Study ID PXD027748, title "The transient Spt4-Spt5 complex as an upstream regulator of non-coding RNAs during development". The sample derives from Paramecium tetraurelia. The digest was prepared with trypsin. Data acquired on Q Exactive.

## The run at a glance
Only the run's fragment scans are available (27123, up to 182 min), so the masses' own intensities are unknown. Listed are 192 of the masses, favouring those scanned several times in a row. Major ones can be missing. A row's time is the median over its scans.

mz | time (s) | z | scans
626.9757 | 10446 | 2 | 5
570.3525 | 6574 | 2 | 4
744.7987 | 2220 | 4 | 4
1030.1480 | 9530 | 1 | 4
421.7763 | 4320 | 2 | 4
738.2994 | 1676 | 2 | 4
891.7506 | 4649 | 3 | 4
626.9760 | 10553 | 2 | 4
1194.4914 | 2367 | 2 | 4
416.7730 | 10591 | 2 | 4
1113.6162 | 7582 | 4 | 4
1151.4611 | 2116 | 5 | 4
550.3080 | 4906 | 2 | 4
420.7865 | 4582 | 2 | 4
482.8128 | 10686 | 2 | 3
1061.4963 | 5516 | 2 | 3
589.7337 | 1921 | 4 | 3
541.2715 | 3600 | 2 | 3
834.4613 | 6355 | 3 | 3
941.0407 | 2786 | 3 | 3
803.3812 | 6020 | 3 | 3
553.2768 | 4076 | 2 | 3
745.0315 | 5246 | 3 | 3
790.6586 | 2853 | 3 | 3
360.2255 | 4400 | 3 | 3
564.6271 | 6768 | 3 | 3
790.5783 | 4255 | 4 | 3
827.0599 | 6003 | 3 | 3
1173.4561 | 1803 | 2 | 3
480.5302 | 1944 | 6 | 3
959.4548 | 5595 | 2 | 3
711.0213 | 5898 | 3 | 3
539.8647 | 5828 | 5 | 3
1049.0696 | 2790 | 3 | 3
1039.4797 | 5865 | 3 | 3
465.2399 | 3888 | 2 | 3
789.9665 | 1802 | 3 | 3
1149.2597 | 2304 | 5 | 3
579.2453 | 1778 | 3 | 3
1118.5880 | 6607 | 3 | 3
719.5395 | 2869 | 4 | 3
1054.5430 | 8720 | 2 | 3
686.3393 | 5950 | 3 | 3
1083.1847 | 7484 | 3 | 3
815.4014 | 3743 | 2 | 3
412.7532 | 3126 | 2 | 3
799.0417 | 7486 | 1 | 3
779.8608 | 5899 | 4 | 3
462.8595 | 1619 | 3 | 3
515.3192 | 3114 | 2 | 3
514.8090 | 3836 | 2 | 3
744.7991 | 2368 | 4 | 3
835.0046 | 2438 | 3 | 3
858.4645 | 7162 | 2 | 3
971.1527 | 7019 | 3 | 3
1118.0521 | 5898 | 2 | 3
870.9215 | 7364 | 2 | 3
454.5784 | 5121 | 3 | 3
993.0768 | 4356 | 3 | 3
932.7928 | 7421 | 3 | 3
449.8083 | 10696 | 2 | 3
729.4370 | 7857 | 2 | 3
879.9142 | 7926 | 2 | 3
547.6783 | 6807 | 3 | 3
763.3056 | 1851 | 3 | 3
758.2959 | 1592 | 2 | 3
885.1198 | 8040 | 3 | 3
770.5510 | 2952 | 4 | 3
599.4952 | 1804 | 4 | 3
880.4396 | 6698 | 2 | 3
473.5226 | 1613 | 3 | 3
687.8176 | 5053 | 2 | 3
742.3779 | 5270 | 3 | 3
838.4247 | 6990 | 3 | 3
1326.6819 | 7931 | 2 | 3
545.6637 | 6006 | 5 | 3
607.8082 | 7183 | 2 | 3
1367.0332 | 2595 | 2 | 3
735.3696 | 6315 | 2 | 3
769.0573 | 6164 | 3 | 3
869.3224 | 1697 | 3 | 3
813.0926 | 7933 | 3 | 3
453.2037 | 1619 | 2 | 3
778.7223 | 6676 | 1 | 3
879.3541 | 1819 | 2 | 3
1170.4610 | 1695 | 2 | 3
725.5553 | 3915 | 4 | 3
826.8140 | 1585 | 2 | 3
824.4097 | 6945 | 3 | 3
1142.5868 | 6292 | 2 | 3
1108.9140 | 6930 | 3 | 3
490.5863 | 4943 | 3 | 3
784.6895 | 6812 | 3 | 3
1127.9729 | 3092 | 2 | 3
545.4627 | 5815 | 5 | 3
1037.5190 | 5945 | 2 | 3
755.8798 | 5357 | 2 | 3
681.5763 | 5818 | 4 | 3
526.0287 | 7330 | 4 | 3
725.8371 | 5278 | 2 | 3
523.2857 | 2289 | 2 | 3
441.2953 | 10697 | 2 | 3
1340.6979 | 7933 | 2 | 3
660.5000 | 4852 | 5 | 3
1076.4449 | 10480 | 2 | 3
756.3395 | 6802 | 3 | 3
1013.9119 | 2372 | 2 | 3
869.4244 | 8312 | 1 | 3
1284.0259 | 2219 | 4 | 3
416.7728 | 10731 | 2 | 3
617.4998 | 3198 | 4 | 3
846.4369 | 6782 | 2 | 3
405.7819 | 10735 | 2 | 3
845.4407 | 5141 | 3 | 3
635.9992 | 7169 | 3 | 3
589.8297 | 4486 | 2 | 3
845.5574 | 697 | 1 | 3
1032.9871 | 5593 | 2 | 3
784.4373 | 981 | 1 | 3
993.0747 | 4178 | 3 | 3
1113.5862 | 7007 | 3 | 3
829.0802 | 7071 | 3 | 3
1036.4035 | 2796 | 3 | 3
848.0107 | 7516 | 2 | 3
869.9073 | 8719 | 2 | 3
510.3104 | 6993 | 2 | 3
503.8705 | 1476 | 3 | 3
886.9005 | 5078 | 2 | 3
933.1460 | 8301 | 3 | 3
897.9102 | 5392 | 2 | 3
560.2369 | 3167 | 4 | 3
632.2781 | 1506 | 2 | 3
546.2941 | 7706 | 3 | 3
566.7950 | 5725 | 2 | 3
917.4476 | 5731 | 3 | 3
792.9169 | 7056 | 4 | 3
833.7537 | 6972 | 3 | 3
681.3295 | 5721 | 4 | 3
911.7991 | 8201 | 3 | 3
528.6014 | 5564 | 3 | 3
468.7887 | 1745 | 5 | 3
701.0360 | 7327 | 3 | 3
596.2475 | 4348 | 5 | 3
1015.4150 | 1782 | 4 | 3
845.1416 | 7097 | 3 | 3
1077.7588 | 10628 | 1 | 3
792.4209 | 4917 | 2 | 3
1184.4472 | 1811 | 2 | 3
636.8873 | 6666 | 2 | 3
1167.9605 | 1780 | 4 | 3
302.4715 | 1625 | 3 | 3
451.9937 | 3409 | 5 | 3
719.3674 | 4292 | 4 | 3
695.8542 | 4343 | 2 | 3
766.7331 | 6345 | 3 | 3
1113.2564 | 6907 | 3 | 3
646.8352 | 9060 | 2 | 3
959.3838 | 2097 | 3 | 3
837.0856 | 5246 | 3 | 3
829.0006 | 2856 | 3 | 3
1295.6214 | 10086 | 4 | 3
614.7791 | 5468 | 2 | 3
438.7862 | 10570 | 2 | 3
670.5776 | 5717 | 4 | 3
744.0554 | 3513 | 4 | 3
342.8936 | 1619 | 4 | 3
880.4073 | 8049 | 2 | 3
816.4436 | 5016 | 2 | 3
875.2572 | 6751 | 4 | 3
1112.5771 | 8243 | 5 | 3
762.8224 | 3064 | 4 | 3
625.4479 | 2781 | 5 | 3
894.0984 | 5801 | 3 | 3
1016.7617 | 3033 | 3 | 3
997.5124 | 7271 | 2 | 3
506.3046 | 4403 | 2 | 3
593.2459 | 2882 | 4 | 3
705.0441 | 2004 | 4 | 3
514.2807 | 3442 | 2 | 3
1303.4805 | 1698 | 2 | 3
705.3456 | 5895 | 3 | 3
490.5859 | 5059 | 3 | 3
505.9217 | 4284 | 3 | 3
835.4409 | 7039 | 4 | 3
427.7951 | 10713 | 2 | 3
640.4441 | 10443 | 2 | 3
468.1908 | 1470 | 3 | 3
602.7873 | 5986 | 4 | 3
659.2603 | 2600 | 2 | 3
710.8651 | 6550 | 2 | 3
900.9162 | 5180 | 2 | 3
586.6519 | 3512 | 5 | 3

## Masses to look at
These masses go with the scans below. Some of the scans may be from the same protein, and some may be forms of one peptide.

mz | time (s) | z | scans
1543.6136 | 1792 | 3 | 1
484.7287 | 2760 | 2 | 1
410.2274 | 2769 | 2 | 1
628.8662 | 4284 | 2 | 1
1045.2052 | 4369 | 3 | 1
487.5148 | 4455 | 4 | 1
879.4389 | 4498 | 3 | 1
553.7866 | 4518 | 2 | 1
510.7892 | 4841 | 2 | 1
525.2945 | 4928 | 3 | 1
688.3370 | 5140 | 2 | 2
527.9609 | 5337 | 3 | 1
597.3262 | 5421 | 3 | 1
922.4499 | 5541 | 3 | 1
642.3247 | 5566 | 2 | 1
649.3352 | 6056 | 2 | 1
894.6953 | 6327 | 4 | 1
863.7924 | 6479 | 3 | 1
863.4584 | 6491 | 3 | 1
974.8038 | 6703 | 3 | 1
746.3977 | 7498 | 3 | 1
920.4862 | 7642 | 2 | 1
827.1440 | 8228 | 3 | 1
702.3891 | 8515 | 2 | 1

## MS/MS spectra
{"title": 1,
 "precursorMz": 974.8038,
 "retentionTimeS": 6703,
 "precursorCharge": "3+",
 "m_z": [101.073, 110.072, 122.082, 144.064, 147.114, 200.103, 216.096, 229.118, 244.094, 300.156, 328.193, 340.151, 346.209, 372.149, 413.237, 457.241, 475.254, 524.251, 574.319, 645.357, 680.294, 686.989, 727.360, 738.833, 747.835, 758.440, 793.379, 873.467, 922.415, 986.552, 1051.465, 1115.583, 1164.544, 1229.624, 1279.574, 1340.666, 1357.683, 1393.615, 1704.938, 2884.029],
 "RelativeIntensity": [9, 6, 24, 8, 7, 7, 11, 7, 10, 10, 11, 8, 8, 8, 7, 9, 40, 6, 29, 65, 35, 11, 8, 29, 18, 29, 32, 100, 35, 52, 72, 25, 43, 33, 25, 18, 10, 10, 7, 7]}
Candidates:
* VADEHQLEEIDNTAQNEIDIAVEQAK 0.99
Protein: Pyruvate dehydrogenase E1 component subunit alpha (GSPATT00036529001, A0CAD2)
Labelled peaks:
110.072  immonium H
147.114  y1
200.103  AQ internal
216.096  NT internal
229.118  y4-H2O 2+
300.156  DIA internal
346.209  y3
372.149  QNE internal
413.237  IDIA internal
457.241  y4-H2O
475.254  y4
574.319  y5
645.357  y6
680.294  b6
738.833  b13-H2O 2+
747.835  b13 2+
758.440  y7
793.379  b7
873.467  y8
922.415  b8
986.552  y9
1051.465  b9
1115.583  y10
1164.544  b10
1229.624  y11
1279.574  b11
1340.666  y12-NH3
1357.683  y12
1393.615  b12

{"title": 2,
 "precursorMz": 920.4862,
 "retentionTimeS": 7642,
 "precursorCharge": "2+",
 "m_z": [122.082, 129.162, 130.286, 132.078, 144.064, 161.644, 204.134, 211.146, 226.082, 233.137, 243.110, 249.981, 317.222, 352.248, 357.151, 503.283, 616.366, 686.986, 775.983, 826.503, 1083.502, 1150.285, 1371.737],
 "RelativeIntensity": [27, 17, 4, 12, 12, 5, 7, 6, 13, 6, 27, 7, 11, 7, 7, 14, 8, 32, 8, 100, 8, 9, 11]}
Candidates:
* NQGGLGDMQIPLIADLGK 0.90
Protein: thioredoxin-dependent peroxiredoxin (GSPATT00030773001, A0BNL8)
Labelled peaks:
204.134  y2
211.146  IP internal
226.082  b2-NH3
243.110  b2
317.222  y3
357.151  b4
503.283  y5
616.366  y6
826.503  y8

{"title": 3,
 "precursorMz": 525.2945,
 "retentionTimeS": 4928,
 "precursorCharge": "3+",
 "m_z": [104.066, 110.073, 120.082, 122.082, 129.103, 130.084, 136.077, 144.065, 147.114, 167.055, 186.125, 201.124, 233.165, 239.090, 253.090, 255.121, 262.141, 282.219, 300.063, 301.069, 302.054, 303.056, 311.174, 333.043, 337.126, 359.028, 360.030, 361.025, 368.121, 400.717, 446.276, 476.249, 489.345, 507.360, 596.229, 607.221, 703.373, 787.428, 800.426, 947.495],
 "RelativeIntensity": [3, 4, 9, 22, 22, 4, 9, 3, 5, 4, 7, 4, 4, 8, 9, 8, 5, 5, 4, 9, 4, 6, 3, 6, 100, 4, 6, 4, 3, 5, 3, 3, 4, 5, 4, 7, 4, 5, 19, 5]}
Candidates:
* QSILGKFPNITNGGK 0.90
Protein: Phosphagen kinase C-terminal domain-containing protein (GSPATT00017123001, A0DI85)
Labelled peaks:
120.082  immonium F
129.103  y1-H2O
130.084  y1-NH3
147.114  y1
186.125  y2-H2O
311.174  b3-H2O
400.717  y8 2+
476.249  y5
703.373  y7
800.426  y8
947.495  y9

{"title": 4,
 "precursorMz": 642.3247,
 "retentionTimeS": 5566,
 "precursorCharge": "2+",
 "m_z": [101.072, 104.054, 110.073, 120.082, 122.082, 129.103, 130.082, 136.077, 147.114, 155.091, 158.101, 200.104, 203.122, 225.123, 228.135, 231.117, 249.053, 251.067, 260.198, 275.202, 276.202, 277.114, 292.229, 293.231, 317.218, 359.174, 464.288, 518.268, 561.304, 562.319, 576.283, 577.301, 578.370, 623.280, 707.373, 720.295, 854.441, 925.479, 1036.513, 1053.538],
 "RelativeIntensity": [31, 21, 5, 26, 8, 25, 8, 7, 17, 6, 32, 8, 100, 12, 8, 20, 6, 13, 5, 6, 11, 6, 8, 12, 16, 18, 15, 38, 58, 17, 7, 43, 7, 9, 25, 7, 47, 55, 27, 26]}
Candidates:
* MVQAFENFGIK 0.99
Protein: Phosphagen kinase C-terminal domain-containing protein (GSPATT00017123001, A0DI85)
Labelled peaks:
101.072  immonium Q
104.054  immonium M
120.082  immonium F
129.103  y1-H2O
147.114  y1
200.104  QA internal
203.122  a2
228.135  VQ internal
231.117  b2
260.198  y2
317.218  y3
359.174  b3
464.288  y4
518.268  y9-H2O 2+
561.304  y5-NH3
707.373  y6
854.441  y7
925.479  y8
1036.513  y9-NH3
1053.538  y9

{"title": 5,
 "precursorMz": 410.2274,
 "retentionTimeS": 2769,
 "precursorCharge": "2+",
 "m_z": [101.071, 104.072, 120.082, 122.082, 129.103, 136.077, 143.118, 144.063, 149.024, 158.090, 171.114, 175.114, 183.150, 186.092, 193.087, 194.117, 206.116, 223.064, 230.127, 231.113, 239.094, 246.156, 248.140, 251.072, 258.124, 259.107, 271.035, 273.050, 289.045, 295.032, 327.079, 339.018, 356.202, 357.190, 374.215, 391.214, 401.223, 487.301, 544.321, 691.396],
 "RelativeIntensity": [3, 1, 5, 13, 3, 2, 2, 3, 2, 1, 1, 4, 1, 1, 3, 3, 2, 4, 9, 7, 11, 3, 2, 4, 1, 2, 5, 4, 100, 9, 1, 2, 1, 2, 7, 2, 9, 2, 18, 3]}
Candidates:
* QFGLQAR 0.95
Protein: Phosphagen kinase C-terminal domain-containing protein (GSPATT00017123001, A0DI85)
Labelled peaks:
101.071  a1
120.082  immonium F
158.090  y1-NH3
246.156  y2
248.140  a2
258.124  b2-H2O
259.107  b2-NH3
356.202  y3-H2O
357.190  y3-NH3
374.215  y3
401.223  prec-H2O 2+
487.301  y4
544.321  y5
691.396  y6

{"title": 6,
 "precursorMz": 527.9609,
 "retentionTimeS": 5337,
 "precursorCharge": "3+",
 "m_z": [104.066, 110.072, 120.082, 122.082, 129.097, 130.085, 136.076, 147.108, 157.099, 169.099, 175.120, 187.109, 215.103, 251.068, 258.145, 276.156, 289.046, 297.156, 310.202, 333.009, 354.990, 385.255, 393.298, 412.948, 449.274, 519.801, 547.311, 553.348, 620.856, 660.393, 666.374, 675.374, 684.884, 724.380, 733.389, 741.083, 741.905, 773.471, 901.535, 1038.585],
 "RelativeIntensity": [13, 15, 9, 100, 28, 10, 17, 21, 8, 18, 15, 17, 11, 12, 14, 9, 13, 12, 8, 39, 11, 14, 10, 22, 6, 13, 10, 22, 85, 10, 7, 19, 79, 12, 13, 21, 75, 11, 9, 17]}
Candidates:
* VDQSLHQLLTGIEK at M+1 0.99
Protein: Phosphagen kinase C-terminal domain-containing protein (GSPATT00017123001, A0DI85)
Labelled peaks:
110.072  immonium H
130.085  y1-NH3
187.109  a2
215.103  b2
258.145  y2-H2O
276.156  y2
519.801  y9 2+
547.311  y5
660.393  y6
675.374  y12-NH3 2+
773.471  y7
901.535  y8
1038.585  y9

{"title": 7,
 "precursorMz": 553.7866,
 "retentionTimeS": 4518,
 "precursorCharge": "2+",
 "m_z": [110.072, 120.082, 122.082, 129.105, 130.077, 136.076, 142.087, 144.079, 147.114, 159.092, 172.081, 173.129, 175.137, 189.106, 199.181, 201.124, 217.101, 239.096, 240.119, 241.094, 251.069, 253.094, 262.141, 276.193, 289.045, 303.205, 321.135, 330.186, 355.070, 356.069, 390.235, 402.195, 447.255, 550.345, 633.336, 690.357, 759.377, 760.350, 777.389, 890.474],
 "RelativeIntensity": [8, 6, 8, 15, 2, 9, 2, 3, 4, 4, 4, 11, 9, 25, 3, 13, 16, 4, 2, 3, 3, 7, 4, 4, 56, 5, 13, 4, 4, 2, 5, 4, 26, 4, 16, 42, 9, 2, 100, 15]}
Candidates: unidentified

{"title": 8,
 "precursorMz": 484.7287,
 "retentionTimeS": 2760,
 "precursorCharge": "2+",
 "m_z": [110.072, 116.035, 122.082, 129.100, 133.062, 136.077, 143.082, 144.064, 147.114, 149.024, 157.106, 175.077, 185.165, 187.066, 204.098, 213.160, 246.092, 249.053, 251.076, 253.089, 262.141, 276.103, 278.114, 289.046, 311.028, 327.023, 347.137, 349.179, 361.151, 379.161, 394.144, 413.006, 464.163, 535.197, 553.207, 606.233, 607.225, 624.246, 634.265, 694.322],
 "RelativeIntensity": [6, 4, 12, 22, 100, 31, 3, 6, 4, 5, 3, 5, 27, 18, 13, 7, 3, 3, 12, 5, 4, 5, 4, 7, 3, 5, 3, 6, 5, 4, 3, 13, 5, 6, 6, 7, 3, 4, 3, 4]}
Candidates: unidentified

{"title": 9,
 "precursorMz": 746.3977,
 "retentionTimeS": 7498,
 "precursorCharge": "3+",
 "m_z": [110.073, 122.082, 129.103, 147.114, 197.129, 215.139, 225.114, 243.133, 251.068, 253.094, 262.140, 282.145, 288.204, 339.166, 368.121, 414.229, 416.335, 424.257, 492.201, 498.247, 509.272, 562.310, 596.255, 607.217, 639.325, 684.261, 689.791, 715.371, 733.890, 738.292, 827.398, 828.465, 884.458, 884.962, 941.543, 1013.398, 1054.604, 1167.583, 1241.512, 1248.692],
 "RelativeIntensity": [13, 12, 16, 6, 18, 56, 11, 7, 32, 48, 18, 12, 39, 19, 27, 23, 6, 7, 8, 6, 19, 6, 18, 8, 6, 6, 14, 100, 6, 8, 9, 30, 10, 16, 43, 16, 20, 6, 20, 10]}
Candidates:
* ELGGLGMLSMGHILIPQSDLR 0.90
Protein: Pre-mRNA processing factor 8 (Q962X1)
Labelled peaks:
110.073  immonium H
215.139  a2
243.133  b2
282.145  b3-H2O
288.204  y2
339.166  b4-H2O
509.272  b6-H2O
715.371  y6
733.890  y13 2+
828.465  y7
884.458  y16 2+
884.962  y16 2+ iso1
941.543  y8
1248.692  y11

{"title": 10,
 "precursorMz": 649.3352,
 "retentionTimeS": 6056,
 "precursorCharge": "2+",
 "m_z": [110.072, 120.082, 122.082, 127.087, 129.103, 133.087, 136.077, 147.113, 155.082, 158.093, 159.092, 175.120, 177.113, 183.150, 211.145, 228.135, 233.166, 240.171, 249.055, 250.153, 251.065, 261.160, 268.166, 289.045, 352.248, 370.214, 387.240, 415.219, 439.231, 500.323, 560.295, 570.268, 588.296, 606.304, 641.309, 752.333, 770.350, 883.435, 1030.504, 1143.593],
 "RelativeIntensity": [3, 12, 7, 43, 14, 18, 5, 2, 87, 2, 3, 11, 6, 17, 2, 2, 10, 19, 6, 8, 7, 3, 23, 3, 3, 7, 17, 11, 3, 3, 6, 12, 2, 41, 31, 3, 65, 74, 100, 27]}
Candidates:
* GPIFIEAMTYR 0.99
Protein: Pyruvate dehydrogenase E1 component subunit alpha (GSPATT00036529001, A0CAD2)
Labelled peaks:
120.082  immonium F
127.087  a2
136.077  immonium Y
155.082  b2
158.093  y1-NH3
175.120  y1
183.150  PI-CO internal
211.145  PI internal
233.166  IF-CO internal
240.171  a3
250.153  b3-H2O
261.160  IF internal
268.166  b3
439.231  y3
570.268  y4
641.309  y5
752.333  y6-H2O
770.350  y6
883.435  y7
1030.504  y8
1143.593  y9

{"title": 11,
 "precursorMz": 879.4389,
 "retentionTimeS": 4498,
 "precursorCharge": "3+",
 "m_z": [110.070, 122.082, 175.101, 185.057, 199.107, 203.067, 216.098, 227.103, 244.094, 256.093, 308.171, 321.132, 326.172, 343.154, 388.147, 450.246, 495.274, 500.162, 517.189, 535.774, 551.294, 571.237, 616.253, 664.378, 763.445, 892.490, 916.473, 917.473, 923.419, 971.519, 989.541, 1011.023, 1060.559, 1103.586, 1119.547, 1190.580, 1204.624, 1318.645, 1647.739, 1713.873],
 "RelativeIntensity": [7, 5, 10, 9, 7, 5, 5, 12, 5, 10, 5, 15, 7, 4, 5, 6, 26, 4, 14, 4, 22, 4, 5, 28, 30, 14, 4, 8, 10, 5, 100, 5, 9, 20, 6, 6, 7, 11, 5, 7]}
Candidates:
* DSANEVVAHPVAQNTNPEVITFQR 0.99
Protein: 60S ribosomal protein L13 (GSPATT00005335001, A0BPW8)
Labelled peaks:
110.070  immonium H
185.057  b2-H2O
199.107  PE-CO internal
203.067  b2
216.098  NT internal
227.103  PE internal
244.094  NE internal
256.093  b3-H2O
308.171  VAH internal
326.172  PEV internal
388.147  b4
450.246  y3
495.274  y8 2+
500.162  b5-NH3
517.189  b5
551.294  y4
616.253  b6
664.378  y5
763.445  y6
892.490  y7
917.473  y16-NH3 2+
923.419  b9
989.541  y8
1011.023  y18 2+
1060.559  y19 2+
1103.586  y9
1119.547  b11
1190.580  b12
1204.624  y10
1318.645  b13
1713.873  y15

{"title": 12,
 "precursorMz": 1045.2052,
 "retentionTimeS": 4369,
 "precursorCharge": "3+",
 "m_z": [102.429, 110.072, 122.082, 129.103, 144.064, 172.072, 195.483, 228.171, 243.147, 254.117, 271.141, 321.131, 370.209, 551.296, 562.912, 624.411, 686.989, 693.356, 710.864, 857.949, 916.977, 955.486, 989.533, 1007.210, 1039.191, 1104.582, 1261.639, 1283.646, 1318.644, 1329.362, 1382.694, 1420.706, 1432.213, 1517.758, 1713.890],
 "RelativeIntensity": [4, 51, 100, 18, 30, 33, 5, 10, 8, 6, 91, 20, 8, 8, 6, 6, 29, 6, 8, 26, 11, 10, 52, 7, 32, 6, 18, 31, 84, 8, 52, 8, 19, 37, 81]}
Relative to scan 11, the neutral mass is about 497.30 Da heavier. Shared peaks include that scan's y4, y8 and y15. Shifted by that mass: scan 11's b9 to 1420.706 (b14 here).
Candidates:
* NGVVKDSANEVVAHPVAQNTNPEVITFQR 0.90
Protein: 60S ribosomal protein L13 (GSPATT00005335001, A0BPW8)
Labelled peaks:
110.072  immonium H
172.072  b2
228.171  VK internal
243.147  a3
254.117  b3-NH3
271.141  b3
370.209  b4
551.296  y4
710.864  b14 2+
916.977  y16-H2O 2+
989.533  y8
1039.191  prec-H2O 3+
1283.646  b13
1318.644  y24 2+
1382.694  y25 2+
1420.706  b14
1432.213  y26 2+
1517.758  b15
1713.890  y15

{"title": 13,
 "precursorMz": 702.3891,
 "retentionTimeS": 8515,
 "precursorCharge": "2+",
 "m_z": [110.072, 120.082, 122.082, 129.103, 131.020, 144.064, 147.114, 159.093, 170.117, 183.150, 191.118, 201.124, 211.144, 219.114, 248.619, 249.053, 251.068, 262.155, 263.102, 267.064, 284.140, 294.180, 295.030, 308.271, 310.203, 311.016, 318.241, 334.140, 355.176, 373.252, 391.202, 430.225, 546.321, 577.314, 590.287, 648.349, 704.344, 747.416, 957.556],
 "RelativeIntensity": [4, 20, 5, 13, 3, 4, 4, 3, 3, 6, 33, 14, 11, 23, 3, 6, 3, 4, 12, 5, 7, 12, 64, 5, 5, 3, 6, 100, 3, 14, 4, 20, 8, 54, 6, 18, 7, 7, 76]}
Candidates:
* AFDIPLVAPWFK 0.99
Protein: Pre-mRNA processing factor 8 (Q962X1)
Labelled peaks:
120.082  immonium F
129.103  y1-H2O
147.114  y1
159.093  immonium W
183.150  IP-CO internal
191.118  a2
211.144  IP internal
219.114  b2
263.102  FD internal
284.140  PW internal
294.180  y2
334.140  b3
355.176  APW internal
577.314  y4
648.349  y5
747.416  y6
957.556  y8

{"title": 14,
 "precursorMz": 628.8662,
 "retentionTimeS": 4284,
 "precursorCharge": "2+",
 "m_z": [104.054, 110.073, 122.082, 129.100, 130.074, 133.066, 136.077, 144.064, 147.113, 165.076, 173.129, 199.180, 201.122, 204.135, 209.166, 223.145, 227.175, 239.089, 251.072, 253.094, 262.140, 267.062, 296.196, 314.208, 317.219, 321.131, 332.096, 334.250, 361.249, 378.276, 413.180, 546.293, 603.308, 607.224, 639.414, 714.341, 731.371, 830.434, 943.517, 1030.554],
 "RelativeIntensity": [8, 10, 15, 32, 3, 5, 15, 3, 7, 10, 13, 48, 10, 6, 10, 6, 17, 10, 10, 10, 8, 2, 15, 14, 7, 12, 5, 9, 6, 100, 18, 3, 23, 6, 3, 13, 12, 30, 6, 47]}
Candidates:
* IISIVQGNDLGK 0.99
Protein: Phosphagen kinase C-terminal domain-containing protein (GSPATT00017123001, A0DI85)
Labelled peaks:
147.113  y1
173.129  IS-CO internal
199.180  a2
201.122  IS internal
204.135  y2
209.166  b2-H2O
227.175  b2
296.196  b3-H2O
314.208  b3
317.219  y3
546.293  y5
603.308  y6
714.341  y7-NH3
731.371  y7
830.434  y8
943.517  y9
1030.554  y10

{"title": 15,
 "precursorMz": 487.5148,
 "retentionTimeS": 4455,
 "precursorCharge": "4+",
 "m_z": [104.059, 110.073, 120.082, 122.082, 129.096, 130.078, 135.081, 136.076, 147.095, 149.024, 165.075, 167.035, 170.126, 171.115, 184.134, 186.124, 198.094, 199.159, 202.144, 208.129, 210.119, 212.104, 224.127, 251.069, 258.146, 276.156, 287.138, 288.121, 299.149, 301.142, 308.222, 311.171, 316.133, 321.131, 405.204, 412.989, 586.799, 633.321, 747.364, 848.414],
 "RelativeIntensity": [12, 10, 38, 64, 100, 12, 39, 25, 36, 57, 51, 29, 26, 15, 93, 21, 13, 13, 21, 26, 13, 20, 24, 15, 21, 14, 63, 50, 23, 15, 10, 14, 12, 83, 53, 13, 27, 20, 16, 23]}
Candidates:
* QSILGKFPNITNGGKDEK at M+1 0.90
Protein: Phosphagen kinase C-terminal domain-containing protein (GSPATT00017123001, A0DI85)
Labelled peaks:
120.082  immonium F
258.146  y2-H2O
276.156  y2
311.171  b3-H2O
586.799  y11 2+
633.321  y6
747.364  y7
848.414  y8

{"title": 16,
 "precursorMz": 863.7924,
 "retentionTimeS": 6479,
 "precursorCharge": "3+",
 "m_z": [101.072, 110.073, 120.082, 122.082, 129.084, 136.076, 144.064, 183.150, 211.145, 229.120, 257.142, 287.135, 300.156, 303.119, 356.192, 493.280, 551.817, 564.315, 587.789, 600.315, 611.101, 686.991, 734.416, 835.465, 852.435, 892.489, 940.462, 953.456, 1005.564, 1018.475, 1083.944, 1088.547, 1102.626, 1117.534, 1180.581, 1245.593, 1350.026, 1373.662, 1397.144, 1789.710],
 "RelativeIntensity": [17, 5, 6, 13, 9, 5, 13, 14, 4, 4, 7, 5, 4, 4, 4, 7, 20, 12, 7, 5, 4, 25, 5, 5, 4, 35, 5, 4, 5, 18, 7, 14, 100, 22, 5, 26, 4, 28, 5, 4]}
Candidates:
* ATNFYGGHGIVGAQIPLGTGLAFAQK at M+1 0.99
Protein: Pyruvate dehydrogenase E1 component subunit alpha (GSPATT00036529001, A0CAD2)
Labelled peaks:
101.072  immonium Q
110.073  immonium H
120.082  immonium F
136.076  immonium Y
183.150  IP-CO internal
211.145  IP internal
287.135  b3
356.192  VGAQ internal
493.280  y4
551.817  y11 2+
564.315  y5
587.789  b12 2+
734.416  y7
835.465  y8
892.489  y9
1005.564  y10
1018.475  b10
1102.626  y11
1117.534  b11
1245.593  b13
1373.662  b14

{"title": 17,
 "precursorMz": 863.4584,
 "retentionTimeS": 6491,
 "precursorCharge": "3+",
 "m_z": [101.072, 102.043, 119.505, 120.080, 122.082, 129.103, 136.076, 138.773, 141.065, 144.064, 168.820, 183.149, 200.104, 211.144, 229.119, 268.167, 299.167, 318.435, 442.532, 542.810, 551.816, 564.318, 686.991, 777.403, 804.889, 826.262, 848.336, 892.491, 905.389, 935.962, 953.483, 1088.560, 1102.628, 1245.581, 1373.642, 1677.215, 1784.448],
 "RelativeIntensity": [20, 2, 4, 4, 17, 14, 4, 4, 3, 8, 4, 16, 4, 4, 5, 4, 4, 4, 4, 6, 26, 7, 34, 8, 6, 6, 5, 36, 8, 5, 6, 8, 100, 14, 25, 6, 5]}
Candidates:
* ATNFYGGHGIVGAQIPLGTGLAFAQK 0.60
Protein: Pyruvate dehydrogenase E1 component subunit alpha (GSPATT00036529001, A0CAD2), if the peptide is right
Labelled peaks:
101.072  immonium Q
120.080  immonium F
129.103  y1-H2O
136.076  immonium Y
183.149  IP-CO internal
200.104  AQ internal
211.144  IP internal
268.167  PLG internal
542.810  y11-H2O 2+
551.816  y11 2+
564.318  y5
892.491  y9
905.389  b9
1102.628  y11
1245.581  b13
1373.642  b14

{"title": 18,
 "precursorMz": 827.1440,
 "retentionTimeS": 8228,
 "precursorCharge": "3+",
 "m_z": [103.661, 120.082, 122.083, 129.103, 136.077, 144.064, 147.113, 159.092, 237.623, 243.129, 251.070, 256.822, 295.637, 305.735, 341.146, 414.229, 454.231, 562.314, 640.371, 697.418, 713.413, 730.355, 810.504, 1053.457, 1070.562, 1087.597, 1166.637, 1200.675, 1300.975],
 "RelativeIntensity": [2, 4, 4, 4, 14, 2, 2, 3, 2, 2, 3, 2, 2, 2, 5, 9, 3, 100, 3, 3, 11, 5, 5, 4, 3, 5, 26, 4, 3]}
Candidates:
* KLDNIILYNLLPNELPDQILK 0.90
Protein: DEAD/DEAH box helicase domain-containing protein (GSPATT00016838001, A0DHD4)
Labelled peaks:
136.077  immonium Y
147.113  y1
341.146  PNE internal
454.231  b4-NH3
640.371  y11 2+
697.418  b6
713.413  y6
810.504  b7
1070.562  b9-NH3
1087.597  b9
1166.637  y10
1200.675  b10

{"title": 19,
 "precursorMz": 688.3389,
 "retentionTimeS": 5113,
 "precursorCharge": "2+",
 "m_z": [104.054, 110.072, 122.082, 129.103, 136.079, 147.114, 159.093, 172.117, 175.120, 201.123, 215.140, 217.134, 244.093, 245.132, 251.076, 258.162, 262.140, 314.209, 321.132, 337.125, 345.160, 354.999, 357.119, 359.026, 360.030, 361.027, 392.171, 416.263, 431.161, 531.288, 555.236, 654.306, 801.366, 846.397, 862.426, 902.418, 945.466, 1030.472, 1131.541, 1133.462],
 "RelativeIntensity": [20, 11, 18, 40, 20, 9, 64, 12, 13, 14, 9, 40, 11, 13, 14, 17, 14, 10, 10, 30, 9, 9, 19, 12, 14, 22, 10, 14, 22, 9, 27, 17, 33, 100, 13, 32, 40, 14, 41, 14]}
Candidates:
* MIWVGEEDQLR 0.99
Protein: Phosphagen kinase C-terminal domain-containing protein (GSPATT00017123001, A0DI85)
Labelled peaks:
104.054  immonium M
159.093  immonium W
175.120  y1
244.093  DQ internal
245.132  b2
416.263  y3
531.288  y4
846.397  y7
945.466  y8
1131.541  y9

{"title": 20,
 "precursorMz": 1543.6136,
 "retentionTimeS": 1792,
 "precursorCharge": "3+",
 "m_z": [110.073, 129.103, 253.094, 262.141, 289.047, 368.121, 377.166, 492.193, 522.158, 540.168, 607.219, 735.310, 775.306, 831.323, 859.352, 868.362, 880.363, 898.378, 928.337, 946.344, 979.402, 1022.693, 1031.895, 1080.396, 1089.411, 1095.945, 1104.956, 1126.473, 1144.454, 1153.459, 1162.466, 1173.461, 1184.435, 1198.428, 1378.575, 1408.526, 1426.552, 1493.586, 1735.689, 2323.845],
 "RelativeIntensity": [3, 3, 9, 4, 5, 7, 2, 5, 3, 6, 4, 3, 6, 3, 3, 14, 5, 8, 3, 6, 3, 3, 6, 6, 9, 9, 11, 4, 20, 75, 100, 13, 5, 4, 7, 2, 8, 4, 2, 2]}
Candidates: unidentified

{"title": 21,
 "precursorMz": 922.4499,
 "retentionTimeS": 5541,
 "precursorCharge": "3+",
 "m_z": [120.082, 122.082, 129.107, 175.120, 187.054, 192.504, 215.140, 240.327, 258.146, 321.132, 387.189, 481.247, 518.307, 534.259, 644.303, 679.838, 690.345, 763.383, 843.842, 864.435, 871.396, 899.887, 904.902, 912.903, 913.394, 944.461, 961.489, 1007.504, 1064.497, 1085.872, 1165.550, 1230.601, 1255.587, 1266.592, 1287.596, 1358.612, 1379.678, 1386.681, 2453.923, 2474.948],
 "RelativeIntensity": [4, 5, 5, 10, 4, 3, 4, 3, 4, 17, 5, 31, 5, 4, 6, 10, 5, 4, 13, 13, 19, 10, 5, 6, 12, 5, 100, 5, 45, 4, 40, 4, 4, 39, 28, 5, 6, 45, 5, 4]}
Candidates:
* SGLEFAEHPVYGVITTCPTNMGTGKR 0.99
Protein: Phosphagen kinase C-terminal domain-containing protein (GSPATT00017123001, A0DI85)
Labelled peaks:
120.082  immonium F
175.120  y1
215.140  IT internal
258.146  b3
387.189  b4
481.247  y9 2+
518.307  y5
534.259  b5
644.303  b12 2+
690.345  y13 2+
763.383  y7
864.435  y8
871.396  b8
944.461  y9-NH3
961.489  y9
1007.504  y19-H2O 2+
1064.497  y10
1165.550  y11
1230.601  b11
1266.592  y12
1287.596  b12
1379.678  y13
1386.681  b13

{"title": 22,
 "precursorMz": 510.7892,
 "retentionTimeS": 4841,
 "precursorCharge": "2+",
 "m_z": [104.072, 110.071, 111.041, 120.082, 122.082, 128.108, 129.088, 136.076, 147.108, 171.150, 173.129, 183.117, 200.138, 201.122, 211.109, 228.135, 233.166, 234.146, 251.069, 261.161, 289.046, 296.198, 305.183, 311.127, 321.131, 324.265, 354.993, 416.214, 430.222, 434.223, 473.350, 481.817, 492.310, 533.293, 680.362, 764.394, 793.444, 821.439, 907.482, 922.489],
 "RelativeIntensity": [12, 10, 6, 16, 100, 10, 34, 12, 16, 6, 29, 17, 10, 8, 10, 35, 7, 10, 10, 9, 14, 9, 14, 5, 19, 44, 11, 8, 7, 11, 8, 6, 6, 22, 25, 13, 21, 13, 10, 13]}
Candidates:
* LNLFVEASK 0.99
Protein: C-CAP/cofactor C-like domain-containing protein (GSPATT00005448001, A0BQ80)
Labelled peaks:
120.082  immonium F
200.138  a2
211.109  b2-NH3
228.135  b2
234.146  y2
305.183  y3
416.214  y4-H2O
434.223  y4
533.293  y5
680.362  y6
793.444  y7
907.482  y8

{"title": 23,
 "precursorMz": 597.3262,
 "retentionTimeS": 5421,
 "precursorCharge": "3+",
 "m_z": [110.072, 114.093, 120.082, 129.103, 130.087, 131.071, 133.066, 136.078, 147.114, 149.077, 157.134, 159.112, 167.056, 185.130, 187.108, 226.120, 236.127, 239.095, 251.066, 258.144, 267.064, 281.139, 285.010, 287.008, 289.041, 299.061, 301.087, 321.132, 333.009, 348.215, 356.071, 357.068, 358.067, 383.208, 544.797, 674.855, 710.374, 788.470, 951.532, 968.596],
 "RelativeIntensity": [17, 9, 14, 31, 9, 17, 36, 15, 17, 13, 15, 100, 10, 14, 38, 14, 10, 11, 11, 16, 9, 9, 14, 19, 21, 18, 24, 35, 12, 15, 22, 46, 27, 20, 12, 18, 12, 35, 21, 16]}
Candidates:
* SVAIAPYHYPANVFIK 0.99
Protein: Pre-mRNA processing factor 8 (Q962X1)
Labelled peaks:
110.072  immonium H
120.082  immonium F
129.103  y1-H2O
130.087  y1-NH3
136.078  immonium Y
147.114  y1
159.112  a2
187.108  b2
258.144  b3
544.797  y9 2+
674.855  y11 2+
710.374  y12 2+
788.470  y7
951.532  y8

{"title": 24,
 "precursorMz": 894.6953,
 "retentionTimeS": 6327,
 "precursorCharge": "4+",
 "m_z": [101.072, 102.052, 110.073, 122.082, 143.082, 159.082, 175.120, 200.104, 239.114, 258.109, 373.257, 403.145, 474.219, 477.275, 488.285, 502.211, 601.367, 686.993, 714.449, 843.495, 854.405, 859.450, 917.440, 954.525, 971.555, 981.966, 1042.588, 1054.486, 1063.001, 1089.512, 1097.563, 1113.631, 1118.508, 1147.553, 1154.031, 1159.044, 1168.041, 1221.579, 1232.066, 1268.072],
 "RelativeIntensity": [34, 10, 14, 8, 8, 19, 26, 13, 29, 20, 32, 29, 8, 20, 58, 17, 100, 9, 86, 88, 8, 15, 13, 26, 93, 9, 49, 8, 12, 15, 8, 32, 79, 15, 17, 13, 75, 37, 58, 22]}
Candidates:
* ASEDVQEVQQDKEQLHNEQVQAAQEIIDVVR 0.90
Protein: Probable threonine--tRNA ligase, cytoplasmic (GSPATT00017423001, A0DJ49)
Labelled peaks:
101.072  immonium Q
110.073  immonium H
143.082  AA internal
175.120  y1
200.104  QA internal
258.109  QE internal
373.257  y3
403.145  b4
474.219  a5
477.275  y8-H2O 2+
488.285  y4
502.211  b5
601.367  y5
714.449  y6
843.495  y7
954.525  y8-NH3
971.555  y8
1042.588  y9
1054.486  b18 2+
1113.631  y10
1118.508  b19 2+
1159.044  b20-H2O 2+
1168.041  b20 2+
1232.066  b21 2+

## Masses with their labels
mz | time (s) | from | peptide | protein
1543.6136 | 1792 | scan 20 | unassigned | -
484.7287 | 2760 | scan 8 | unassigned | -
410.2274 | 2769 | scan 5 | QFGLQAR | Phosphagen kinase C-terminal domain-containing protein (A0DI85)
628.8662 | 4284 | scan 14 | IISIVQGNDLGK | Phosphagen kinase C-terminal domain-containing protein (A0DI85)
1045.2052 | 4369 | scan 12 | NGVVKDSANEVVAHPVAQNTNPEVITFQR | 60S ribosomal protein L13 (A0BPW8)
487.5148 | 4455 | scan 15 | QSILGKFPNITNGGKDEK at M+1 | Phosphagen kinase C-terminal domain-containing protein (A0DI85)
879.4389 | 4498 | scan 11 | DSANEVVAHPVAQNTNPEVITFQR | 60S ribosomal protein L13 (A0BPW8)
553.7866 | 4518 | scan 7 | unassigned | -
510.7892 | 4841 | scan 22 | LNLFVEASK | C-CAP/cofactor C-like domain-containing protein (A0BQ80)
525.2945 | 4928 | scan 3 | QSILGKFPNITNGGK | Phosphagen kinase C-terminal domain-containing protein (A0DI85)
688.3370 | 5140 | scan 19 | MIWVGEEDQLR | Phosphagen kinase C-terminal domain-containing protein (A0DI85)
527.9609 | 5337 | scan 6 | VDQSLHQLLTGIEK at M+1 | Phosphagen kinase C-terminal domain-containing protein (A0DI85)
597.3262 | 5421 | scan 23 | SVAIAPYHYPANVFIK | Pre-mRNA processing factor 8 (Q962X1)
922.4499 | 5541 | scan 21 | SGLEFAEHPVYGVITTCPTNMGTGKR | Phosphagen kinase C-terminal domain-containing protein (A0DI85)
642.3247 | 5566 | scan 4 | MVQAFENFGIK | Phosphagen kinase C-terminal domain-containing protein (A0DI85)
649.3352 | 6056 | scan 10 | GPIFIEAMTYR | Pyruvate dehydrogenase E1 component subunit alpha (A0CAD2)
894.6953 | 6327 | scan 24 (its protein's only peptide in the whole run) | ASEDVQEVQQDKEQLHNEQVQAAQEIIDVVR | Probable threonine--tRNA ligase, cytoplasmic (A0DJ49) (rests on one peptide)
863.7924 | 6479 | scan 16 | ATNFYGGHGIVGAQIPLGTGLAFAQK at M+1 | Pyruvate dehydrogenase E1 component subunit alpha (A0CAD2)
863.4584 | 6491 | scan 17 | ATNFYGGHGIVGAQIPLGTGLAFAQK (uncertain) | Pyruvate dehydrogenase E1 component subunit alpha (A0CAD2), if the peptide is right
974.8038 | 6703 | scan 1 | VADEHQLEEIDNTAQNEIDIAVEQAK | Pyruvate dehydrogenase E1 component subunit alpha (A0CAD2)
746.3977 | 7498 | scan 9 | ELGGLGMLSMGHILIPQSDLR | Pre-mRNA processing factor 8 (Q962X1)
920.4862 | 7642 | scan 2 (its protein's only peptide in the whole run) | NQGGLGDMQIPLIADLGK | thioredoxin-dependent peroxiredoxin (A0BNL8) (rests on one peptide)
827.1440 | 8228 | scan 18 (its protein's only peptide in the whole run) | KLDNIILYNLLPNELPDQILK | DEAD/DEAH box helicase domain-containing protein (A0DHD4) (rests on one peptide)
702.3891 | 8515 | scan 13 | AFDIPLVAPWFK | Pre-mRNA processing factor 8 (Q962X1)

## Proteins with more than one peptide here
- Scans 1, 10 and 16: 3 peptides of Pyruvate dehydrogenase E1 component subunit alpha (GSPATT00036529001, A0CAD2). These scans cover residues 139-164, 259-269 and 310-335 of its 372 residues. Scan 17 may belong here too.
- Scans 3, 4, 5, 6, 14, 15, 19 and 21: 8 peptides of Phosphagen kinase C-terminal domain-containing protein (GSPATT00017123001, A0DI85). These scans cover residues 167-177, 239-319 and 327-333 of its 388 residues.
- Scans 9, 13 and 23: 3 peptides of Pre-mRNA processing factor 8 (Q962X1). These scans cover residues 305-320, 402-413 and 1302-1322 of its 2317 residues.
- Scans 11 and 12: 2 peptides of 60S ribosomal protein L13 (GSPATT00005335001, A0BPW8). These scans cover residues 133-161 of its 208 residues.